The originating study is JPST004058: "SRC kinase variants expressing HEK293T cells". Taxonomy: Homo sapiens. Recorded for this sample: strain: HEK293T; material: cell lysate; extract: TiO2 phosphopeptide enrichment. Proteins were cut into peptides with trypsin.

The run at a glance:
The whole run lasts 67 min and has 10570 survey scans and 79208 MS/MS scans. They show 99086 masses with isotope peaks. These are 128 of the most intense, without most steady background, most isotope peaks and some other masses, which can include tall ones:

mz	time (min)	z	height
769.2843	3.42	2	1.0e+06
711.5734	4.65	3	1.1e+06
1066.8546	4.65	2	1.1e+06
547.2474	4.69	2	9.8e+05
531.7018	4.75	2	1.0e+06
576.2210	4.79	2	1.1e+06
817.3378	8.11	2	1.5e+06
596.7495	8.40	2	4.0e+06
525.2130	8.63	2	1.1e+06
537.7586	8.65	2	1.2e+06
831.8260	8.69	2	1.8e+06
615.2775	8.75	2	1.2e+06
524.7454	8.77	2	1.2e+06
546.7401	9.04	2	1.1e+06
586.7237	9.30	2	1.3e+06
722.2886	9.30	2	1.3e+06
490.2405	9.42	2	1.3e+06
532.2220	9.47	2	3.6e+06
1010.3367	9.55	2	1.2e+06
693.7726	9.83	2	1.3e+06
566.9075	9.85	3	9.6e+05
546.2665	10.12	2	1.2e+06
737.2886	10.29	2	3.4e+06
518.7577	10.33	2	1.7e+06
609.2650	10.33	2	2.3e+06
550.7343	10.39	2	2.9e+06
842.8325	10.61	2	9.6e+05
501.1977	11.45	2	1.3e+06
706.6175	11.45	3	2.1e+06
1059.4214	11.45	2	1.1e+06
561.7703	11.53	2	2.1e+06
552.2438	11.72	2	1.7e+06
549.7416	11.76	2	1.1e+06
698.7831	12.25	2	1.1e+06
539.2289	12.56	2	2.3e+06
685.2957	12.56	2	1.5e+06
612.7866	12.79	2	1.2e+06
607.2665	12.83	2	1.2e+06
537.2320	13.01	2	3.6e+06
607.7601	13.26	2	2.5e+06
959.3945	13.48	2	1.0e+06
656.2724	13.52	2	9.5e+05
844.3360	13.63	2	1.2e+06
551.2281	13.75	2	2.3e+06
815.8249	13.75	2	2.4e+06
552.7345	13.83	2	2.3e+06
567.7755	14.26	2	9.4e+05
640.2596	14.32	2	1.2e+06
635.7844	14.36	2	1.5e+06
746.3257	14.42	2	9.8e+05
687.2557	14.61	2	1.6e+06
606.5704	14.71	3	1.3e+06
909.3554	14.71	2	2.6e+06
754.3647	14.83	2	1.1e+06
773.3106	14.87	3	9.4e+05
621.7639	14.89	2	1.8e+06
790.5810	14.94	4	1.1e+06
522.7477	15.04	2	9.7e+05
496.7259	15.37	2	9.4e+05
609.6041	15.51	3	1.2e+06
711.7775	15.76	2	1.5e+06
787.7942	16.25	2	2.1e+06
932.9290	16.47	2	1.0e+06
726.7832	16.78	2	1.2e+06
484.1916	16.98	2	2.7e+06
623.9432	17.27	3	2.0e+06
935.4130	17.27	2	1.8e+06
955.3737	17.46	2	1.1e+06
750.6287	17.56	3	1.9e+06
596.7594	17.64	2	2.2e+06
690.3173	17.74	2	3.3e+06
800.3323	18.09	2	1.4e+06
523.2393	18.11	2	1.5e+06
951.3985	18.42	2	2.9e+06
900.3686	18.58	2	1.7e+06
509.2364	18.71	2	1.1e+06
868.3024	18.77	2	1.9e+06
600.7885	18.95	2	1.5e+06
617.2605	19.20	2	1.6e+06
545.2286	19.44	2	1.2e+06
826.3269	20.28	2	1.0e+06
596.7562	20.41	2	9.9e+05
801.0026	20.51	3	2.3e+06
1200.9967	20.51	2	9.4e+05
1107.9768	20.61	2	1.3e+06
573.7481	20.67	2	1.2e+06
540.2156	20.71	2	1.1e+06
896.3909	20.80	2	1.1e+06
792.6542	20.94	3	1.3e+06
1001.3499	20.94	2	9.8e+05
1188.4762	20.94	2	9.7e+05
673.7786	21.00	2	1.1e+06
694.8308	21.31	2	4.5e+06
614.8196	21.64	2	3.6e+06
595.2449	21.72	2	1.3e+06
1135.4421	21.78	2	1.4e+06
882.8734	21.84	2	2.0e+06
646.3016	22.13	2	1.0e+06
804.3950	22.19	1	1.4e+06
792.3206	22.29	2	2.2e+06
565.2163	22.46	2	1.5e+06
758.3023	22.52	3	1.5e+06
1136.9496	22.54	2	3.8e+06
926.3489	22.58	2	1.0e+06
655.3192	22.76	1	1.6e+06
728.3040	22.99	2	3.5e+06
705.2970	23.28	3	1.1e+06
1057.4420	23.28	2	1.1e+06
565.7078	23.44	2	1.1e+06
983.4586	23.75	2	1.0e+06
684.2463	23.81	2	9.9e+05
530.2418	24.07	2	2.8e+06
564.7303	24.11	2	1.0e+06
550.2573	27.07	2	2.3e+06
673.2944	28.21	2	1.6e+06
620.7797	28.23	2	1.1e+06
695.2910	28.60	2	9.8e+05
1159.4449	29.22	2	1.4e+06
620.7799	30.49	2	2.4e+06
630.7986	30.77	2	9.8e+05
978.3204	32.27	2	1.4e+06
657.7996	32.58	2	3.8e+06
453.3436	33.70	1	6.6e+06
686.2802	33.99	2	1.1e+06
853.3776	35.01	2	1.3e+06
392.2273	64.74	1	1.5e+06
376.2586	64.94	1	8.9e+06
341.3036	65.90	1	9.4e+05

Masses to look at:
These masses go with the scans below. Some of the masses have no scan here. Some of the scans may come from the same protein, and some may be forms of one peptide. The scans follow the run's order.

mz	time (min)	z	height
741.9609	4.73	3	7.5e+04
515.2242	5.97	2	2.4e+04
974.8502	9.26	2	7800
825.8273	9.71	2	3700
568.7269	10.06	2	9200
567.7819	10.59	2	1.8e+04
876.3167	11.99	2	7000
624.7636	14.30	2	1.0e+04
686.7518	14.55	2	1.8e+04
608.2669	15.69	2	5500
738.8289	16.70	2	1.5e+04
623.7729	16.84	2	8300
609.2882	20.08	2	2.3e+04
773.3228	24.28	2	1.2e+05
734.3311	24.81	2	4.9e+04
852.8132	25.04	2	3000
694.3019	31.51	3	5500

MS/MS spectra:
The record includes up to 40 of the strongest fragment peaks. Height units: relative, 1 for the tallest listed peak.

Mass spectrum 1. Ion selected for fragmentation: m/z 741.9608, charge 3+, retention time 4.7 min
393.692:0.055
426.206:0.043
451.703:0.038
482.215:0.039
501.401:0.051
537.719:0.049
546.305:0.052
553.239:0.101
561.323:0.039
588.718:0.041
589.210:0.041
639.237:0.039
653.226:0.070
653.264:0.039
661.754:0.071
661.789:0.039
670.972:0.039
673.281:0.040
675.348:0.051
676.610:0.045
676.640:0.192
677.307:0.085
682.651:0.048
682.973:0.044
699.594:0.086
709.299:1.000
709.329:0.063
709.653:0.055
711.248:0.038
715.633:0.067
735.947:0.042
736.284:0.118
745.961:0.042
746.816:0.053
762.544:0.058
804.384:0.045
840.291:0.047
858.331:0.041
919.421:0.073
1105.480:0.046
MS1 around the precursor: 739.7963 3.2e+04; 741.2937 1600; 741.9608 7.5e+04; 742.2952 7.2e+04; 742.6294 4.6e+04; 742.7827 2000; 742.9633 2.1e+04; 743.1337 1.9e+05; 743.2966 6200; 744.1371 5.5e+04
Assigned peaks: {"y9": 1105.48, "y9 2+": 553.24, "prec-H3PO4 3+": 709.30, "prec-H2O 3+": 735.95, "prec-NH3 3+": 736.28}
Suggested sequence: EGPAGGTGGS[Phospho]GGPGGS[Phospho]LGS[Phospho]RGRR (unlikely, 10%); GQWDC[Carbamidomethyl]SVC[Carbamidomethyl]C[Carbamidomethyl]VQNESS[Phospho]SLK (unlikely, 10%); EGPAGGT[Phospho]GGSGGPGGS[Phospho]LGS[Phospho]RGRR (unlikely, 5%)

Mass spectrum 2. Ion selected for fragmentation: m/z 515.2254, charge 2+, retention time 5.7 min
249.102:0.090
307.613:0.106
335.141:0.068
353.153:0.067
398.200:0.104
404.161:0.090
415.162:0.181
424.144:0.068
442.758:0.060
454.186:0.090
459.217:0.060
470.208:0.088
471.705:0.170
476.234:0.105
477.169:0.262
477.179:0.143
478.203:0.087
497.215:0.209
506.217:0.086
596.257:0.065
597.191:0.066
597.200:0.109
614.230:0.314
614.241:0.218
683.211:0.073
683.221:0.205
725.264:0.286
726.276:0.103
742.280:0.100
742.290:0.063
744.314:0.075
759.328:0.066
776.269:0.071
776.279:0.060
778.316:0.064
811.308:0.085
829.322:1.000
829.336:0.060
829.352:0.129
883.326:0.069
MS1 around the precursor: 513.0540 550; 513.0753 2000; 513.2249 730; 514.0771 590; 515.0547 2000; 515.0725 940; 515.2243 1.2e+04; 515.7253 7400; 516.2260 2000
Assigned peaks: {"y3": 477.18, "y4": 614.23, "y4 2+": 307.61, "y5": 742.29, "y6": 829.32, "y6 2+": 415.16, "y7 2+": 471.71, "b7": 883.33, "y4-NH3": 597.20, "y5-NH3": 725.26, "y6-H2O": 811.31, "b4-H2O": 398.20, "prec-H2O 2+": 506.22, "internal-SQH": 353.15}
Suggested sequence: SISQHY[Phospho]SK (confident, 99%)

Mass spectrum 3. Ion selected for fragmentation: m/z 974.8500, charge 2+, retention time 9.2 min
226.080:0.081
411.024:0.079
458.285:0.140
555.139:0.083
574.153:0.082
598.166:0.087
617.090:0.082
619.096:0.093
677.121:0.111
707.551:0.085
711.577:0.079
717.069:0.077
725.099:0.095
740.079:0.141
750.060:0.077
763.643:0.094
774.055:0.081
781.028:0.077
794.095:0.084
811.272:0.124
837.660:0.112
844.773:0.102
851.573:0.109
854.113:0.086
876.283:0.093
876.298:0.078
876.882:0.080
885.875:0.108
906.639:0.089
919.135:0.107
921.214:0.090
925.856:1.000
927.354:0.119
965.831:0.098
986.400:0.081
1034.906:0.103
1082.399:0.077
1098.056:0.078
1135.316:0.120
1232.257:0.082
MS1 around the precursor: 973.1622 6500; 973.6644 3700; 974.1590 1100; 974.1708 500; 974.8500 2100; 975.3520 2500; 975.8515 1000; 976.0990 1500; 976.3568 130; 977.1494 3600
Assigned peaks: {"y8": 986.40, "b10": 1135.32, "prec-H3PO4 2+": 925.86, "prec-H2O 2+": 965.83}
Suggested sequence: KAS[Phospho]GS[Phospho]ENEGDY[Phospho]NPGRK (unlikely, 30%)

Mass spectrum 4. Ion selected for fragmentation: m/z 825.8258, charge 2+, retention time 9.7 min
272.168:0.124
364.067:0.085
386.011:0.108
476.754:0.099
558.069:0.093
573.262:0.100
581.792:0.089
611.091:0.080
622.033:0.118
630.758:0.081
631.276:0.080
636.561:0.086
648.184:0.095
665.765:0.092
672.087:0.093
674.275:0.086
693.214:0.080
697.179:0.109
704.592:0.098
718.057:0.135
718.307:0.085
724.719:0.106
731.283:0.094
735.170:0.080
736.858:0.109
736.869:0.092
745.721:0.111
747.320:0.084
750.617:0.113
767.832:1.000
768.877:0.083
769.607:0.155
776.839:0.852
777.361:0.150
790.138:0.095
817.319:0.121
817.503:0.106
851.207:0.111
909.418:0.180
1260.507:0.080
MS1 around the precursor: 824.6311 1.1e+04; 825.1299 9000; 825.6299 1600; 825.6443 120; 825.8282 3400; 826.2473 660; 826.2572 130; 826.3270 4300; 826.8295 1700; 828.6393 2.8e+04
Assigned peaks: {"y8": 909.42, "y11": 1260.51, "y11 2+": 630.76, "y12 2+": 674.28, "y12-NH3 2+": 665.77, "b8-H3PO4": 731.28, "prec-H3PO4 2+": 776.84, "prec-NH3 2+": 817.32}
Suggested sequence: SSESPSS[Phospho]SPSS[Phospho]PARK (possible, 40%); SSESPSS[Phospho]SPS[Phospho]SPARK (unlikely, 15%); SSESPS[Phospho]SSPSS[Phospho]PARK (unlikely, 15%); SSESPS[Phospho]SSPS[Phospho]SPARK (unlikely, 5%)

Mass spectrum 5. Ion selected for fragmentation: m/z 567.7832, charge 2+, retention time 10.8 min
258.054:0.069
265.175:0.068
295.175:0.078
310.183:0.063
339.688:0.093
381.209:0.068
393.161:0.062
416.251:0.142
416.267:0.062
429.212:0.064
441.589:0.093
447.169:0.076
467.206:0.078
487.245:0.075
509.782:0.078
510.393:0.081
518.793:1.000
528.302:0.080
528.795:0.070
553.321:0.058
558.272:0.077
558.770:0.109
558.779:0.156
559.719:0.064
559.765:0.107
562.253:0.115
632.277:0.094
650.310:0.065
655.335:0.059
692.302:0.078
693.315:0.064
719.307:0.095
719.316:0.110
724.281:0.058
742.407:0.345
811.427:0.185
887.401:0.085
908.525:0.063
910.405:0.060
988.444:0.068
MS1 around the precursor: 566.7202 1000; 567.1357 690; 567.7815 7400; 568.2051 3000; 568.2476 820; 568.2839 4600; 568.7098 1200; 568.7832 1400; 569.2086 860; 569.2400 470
Assigned peaks: {"y4": 416.25, "y8": 742.41, "b3": 393.16, "b6": 632.28, "b7": 719.32, "b9": 887.40, "b10": 988.44, "y9-H3PO4": 811.43, "b3-H3PO4": 295.18, "prec-H3PO4 2+": 518.79, "prec-H2O 2+": 558.78}
Suggested sequence: KPS[Phospho]PAASPATK (confident, 99%)

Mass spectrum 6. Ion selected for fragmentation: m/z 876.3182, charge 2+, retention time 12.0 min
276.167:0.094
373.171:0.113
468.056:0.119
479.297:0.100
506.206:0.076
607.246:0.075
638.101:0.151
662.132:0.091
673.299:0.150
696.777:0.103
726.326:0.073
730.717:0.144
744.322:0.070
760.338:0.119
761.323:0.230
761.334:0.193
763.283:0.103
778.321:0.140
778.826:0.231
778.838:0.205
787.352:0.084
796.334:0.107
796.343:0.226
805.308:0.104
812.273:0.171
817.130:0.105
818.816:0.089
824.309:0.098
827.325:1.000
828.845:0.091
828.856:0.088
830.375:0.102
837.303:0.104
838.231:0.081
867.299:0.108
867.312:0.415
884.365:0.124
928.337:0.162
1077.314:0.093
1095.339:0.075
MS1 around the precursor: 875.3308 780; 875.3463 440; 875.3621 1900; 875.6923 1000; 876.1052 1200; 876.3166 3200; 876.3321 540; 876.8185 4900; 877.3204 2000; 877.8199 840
Assigned peaks: {"y4": 506.21, "y5": 607.25, "y7": 761.33, "y8": 928.34, "y9": 1095.34, "y13 2+": 812.27, "b2": 276.17, "b6": 824.31, "y3-H2O": 373.17, "y7-NH3": 744.32, "y9-H2O": 1077.31, "y13-H3PO4 2+": 763.28, "b6-H3PO4": 726.33, "prec-H3PO4 2+": 827.33, "prec-H2O 2+": 867.31}
Suggested sequence: KFDHES[Phospho]S[Phospho]PGTDEDK (confident, 99%)

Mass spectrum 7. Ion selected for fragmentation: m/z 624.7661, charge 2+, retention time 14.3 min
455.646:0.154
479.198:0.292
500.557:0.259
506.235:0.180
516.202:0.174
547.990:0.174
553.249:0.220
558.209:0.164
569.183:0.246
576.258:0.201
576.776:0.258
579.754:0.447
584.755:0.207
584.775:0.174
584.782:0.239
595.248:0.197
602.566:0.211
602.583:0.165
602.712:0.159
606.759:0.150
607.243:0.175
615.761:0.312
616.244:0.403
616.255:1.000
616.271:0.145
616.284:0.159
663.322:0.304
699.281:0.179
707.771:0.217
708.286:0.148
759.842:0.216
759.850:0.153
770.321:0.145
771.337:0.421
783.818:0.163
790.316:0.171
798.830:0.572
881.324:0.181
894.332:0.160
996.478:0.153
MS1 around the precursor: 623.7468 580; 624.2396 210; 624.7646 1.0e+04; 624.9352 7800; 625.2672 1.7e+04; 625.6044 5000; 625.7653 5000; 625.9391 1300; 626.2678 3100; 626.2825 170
Assigned peaks: {"y4": 479.20, "y6": 663.32, "b5": 699.28, "b6": 770.32, "b4-NH3": 569.18, "prec-H2O 2+": 615.76, "prec-NH3 2+": 616.26}
Suggested sequence: RAY[Phospho]DLAGSC[Carbamidomethyl]R (probable, 90%)

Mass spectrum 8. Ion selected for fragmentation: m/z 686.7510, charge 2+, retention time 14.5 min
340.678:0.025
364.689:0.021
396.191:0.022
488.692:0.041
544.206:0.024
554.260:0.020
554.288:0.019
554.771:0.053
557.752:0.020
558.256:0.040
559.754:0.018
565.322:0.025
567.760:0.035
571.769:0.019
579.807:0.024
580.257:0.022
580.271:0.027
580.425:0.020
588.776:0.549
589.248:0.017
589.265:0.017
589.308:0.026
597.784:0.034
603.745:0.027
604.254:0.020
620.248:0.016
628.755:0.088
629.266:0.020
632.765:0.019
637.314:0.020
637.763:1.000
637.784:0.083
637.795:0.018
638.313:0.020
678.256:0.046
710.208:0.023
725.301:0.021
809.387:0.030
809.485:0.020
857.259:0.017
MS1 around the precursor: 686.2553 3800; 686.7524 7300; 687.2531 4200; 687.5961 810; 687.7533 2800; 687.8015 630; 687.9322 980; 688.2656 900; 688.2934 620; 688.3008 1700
Assigned peaks: {"y4": 565.32, "y5 2+": 340.68, "y6": 809.39, "y7 2+": 488.69, "y6-H2O 2+": 396.19, "y8-NH3 2+": 544.21, "y9-H3PO4 2+": 554.26, "b6-H3PO4": 710.21, "b7-H3PO4": 857.26, "prec-H3PO4 2+": 637.76}
Suggested sequence: S[Phospho]TQS[Phospho]EDFSRR (probable, 90%); S[Phospho]T[Phospho]QSEDFSRR (unlikely, 5%)

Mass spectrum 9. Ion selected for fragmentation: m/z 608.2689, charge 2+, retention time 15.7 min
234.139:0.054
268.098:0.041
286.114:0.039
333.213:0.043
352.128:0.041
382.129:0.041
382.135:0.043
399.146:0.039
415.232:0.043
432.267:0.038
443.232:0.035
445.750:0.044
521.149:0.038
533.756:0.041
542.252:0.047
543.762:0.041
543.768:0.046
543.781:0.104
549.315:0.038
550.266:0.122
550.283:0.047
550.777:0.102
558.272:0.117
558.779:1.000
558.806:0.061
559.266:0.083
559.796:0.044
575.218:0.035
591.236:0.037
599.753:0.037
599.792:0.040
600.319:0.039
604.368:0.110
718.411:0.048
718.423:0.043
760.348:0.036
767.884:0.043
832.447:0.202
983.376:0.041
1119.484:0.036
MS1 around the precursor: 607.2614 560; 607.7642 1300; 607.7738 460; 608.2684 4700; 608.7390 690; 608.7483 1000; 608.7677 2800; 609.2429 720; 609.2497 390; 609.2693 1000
Assigned peaks: {"y3": 333.21, "y6": 604.37, "y7": 718.41, "y8": 832.45, "prec-NH3 2+": 599.75}
Suggested sequence: S[Phospho]SENNGTLVSK (possible, 55%); SS[Phospho]ENNGTLVSK (unlikely, 35%)

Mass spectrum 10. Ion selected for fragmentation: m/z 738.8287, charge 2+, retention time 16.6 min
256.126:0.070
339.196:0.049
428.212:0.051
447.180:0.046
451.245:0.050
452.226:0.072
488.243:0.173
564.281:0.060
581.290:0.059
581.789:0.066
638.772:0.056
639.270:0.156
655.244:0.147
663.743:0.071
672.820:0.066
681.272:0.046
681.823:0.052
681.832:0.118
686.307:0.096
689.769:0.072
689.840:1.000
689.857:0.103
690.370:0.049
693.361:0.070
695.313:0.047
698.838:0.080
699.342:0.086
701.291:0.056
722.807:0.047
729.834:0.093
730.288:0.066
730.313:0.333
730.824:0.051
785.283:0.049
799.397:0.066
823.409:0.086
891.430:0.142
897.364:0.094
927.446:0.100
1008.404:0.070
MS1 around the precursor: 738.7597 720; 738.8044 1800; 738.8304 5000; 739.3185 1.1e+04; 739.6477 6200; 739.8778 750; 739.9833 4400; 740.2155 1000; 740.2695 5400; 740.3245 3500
Assigned peaks: {"y4": 488.24, "y5": 655.24, "y7": 897.36, "y10 2+": 638.77, "y11 2+": 695.31, "b4": 452.23, "b6": 693.36, "y6-H3PO4": 686.31, "y7-H3PO4": 799.40, "y8-H3PO4": 927.45, "y8-NH3": 1008.40, "b8-H3PO4": 891.43, "prec-H3PO4 2+": 689.84, "prec-H2O 2+": 729.83, "prec-NH3 2+": 730.31}
Suggested sequence: SINHQIES[Phospho]PSER (confident, 98%)

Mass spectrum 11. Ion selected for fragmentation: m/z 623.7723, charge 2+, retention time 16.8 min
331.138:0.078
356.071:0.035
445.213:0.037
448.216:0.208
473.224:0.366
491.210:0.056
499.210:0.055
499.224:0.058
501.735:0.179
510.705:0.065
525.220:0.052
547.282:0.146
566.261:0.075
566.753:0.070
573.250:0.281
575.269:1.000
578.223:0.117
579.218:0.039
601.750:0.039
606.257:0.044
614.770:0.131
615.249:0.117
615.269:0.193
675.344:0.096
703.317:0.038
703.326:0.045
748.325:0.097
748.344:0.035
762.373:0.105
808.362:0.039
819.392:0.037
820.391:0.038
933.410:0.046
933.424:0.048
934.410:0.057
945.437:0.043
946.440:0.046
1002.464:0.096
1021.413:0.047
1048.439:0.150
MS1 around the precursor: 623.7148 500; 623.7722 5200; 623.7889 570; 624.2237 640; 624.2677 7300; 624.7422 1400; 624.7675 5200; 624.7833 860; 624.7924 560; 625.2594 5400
Assigned peaks: {"y4": 578.22, "y6": 748.33, "y8": 933.41, "y9": 1048.44, "y10 2+": 573.25, "b5": 499.21, "prec-H2O 2+": 614.77, "prec-NH3 2+": 615.25, "prec-H2O 2+ isotope": 615.27}
Suggested sequence: TPDGQGLSTY[Phospho]K (probable, 90%); TPDGQGLS[Phospho]TYK (unlikely, 5%)

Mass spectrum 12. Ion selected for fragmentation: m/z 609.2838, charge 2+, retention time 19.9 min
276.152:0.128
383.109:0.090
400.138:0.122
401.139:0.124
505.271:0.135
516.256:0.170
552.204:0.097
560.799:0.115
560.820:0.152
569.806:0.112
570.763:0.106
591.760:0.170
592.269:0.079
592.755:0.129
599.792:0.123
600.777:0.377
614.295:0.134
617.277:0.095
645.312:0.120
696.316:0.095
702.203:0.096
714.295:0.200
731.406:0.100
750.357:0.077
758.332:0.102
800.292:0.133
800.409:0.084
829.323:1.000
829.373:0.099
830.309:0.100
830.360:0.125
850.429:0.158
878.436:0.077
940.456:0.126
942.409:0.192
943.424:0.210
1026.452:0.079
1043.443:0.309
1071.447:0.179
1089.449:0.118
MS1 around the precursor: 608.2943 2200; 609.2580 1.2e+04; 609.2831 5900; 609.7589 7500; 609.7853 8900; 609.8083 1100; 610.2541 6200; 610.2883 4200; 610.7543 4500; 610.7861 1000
Assigned peaks: {"y2": 276.15, "b2": 400.14, "b5": 714.30, "b6": 829.32, "b7": 942.41, "b8": 1071.45, "y7-H2O": 800.41, "b2-NH3": 383.11}
Suggested sequence: Y[Phospho]RSLNDLEK (confident, 99%)

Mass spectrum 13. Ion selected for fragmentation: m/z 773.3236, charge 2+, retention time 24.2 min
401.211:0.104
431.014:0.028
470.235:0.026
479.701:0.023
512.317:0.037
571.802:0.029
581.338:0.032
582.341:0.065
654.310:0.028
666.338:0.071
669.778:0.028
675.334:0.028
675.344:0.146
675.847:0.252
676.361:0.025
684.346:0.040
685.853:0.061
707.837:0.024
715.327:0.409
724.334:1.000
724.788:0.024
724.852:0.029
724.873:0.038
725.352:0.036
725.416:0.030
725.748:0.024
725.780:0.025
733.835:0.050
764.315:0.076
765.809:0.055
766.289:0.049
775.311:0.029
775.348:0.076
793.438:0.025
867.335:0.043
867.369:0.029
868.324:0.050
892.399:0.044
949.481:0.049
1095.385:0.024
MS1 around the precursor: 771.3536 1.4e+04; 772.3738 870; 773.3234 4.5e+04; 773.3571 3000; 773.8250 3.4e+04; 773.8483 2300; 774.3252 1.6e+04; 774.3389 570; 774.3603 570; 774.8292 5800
Assigned peaks: {"y3": 401.21, "y7": 867.34, "b4": 512.32, "y4-H3PO4": 470.24, "b5-H3PO4": 581.34, "prec-H3PO4 2+": 724.33, "prec-H2O 2+": 764.32}
Suggested sequence: RLEIS[Phospho]PDSS[Phospho]PER (likely, 70%); RLEIS[Phospho]PDS[Phospho]SPER (unlikely, 15%)

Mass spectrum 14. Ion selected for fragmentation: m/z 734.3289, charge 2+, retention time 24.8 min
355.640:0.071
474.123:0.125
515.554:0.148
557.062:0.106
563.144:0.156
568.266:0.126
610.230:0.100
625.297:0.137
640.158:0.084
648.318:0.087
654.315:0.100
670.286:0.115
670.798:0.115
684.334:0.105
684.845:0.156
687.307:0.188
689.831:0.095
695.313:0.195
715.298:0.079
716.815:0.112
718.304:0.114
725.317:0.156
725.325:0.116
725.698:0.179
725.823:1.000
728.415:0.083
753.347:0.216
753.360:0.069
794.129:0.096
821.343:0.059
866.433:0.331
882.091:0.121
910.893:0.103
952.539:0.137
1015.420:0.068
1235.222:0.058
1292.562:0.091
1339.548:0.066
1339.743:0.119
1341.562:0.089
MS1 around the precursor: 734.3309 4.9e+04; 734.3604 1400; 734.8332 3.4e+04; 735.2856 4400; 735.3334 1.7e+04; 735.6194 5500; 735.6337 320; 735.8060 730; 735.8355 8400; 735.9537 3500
Assigned peaks: {"y6": 753.35, "y7": 866.43, "y10": 1339.55, "b5": 715.30, "a5": 687.31, "prec-H2O 2+": 725.33, "internal-TEY[Phospho]": 474.12}
Suggested sequence: KTEY[Phospho]ISTEFNR (probable, 85%)

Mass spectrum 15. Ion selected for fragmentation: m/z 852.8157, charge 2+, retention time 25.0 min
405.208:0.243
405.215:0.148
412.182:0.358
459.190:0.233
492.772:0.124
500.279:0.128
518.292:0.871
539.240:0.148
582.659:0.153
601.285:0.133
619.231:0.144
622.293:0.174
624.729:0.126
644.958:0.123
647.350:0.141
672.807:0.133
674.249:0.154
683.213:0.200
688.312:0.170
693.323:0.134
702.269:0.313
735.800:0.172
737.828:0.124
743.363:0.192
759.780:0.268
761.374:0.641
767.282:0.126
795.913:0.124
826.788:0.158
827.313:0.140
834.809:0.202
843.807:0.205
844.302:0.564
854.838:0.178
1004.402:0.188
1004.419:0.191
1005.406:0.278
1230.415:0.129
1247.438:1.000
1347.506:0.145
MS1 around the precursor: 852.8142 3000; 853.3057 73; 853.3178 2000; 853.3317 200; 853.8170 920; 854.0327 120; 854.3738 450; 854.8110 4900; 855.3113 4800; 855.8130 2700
Assigned peaks: {"y3": 405.21, "y4": 518.29, "y6": 761.37, "y7": 1004.40, "y8": 1247.44, "y10 2+": 702.27, "y11 2+": 759.78, "y4-H2O": 500.28, "y6-H2O": 743.36, "y8-NH3": 1230.42, "b6-H2O": 683.21, "prec-H2O 2+": 843.81, "prec-NH3 2+": 844.30}
Suggested sequence: EGDGVY[Phospho]Y[Phospho]NELETR (confident, 99%)

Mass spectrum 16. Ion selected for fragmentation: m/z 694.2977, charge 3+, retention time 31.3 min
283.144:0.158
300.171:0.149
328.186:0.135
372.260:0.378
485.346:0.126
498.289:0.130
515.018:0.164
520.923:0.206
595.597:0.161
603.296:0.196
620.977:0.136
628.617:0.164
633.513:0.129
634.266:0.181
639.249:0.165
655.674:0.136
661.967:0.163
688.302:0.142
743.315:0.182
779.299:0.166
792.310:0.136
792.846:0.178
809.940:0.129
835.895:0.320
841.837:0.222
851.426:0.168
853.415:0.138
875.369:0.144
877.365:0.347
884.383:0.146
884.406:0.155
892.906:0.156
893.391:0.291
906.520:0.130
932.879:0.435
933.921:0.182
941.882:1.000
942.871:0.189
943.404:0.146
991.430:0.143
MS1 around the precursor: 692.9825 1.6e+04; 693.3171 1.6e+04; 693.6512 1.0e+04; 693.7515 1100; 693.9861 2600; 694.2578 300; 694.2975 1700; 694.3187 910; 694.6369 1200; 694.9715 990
Assigned peaks: {"y3": 372.26, "y4": 485.35, "y10 2+": 634.27, "y13 2+": 792.31, "y14 2+": 841.84, "y15 2+": 877.37, "y16 2+": 941.88, "y17 2+": 991.43, "b3": 328.19, "b5": 498.29, "y13-H3PO4 2+": 743.32, "y14-H3PO4 2+": 792.85, "y16-H3PO4 2+": 892.91, "y16-H2O 2+": 932.88, "prec-H2O 3+": 688.30}
Suggested sequence: VVEAVNSDS[Phospho]DS[Phospho]EFGIPKK (possible, 40%); VVEAVNS[Phospho]DSDS[Phospho]EFGIPKK (unlikely, 30%); VVEAVNS[Phospho]DS[Phospho]DSEFGIPKK (unlikely, 20%)

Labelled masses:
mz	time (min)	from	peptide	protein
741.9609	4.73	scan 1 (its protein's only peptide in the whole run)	EGPAGGTGGS[Phospho]GGPGGS[Phospho]LGS[Phospho]RGRR (only a guess)	SHANK1, if the peptide is right (rests on one peptide)
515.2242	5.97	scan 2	SISQHY[Phospho]SK	PAF1
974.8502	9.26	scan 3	KAS[Phospho]GS[Phospho]ENEGDY[Phospho]NPGRK (only a guess)	TOP2B, if the peptide is right
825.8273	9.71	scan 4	SSESPSS[Phospho]SPSS[Phospho]PARK (only a guess)	DOP1B, if the peptide is right
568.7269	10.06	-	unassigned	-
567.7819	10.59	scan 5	KPS[Phospho]PAASPATK	MICALL1
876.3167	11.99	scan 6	KFDHES[Phospho]S[Phospho]PGTDEDK	PPIG
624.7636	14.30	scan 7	RAY[Phospho]DLAGSC[Carbamidomethyl]R	TOP2B
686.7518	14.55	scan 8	S[Phospho]TQS[Phospho]EDFSRR (site uncertain)	RASAL2 (or a close relative)
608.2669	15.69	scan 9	S[Phospho]SENNGTLVSK (site uncertain)	KDM3A
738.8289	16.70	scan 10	SINHQIES[Phospho]PSER	LIMCH1
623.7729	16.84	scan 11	TPDGQGLSTY[Phospho]K (site uncertain)	ECPAS (or a close relative)
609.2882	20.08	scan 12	Y[Phospho]RSLNDLEK	SMARCA4
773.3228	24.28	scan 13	RLEIS[Phospho]PDSS[Phospho]PER (site uncertain)	PKP2
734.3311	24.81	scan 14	KTEY[Phospho]ISTEFNR	PAF1
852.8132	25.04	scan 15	EGDGVY[Phospho]Y[Phospho]NELETR	PAF1
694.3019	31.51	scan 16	VVEAVNSDS[Phospho]DS[Phospho]EFGIPKK (site uncertain)	TOP2B

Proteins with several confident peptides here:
- Scans 2, 14 and 15: 3 peptides of RNA polymerase II-associated factor 1 homolog (PAF1, Q8N7H5). These scans cover residues 133-143, 189-196 and 317-329 of its 531 residues.
- Scans 7 and 16: 2 peptides of DNA topoisomerase 2-beta (TOP2B, Q02880). These scans cover residues 263-272 and 1516-1533 of its 1626 residues. Scan 3 may belong here too.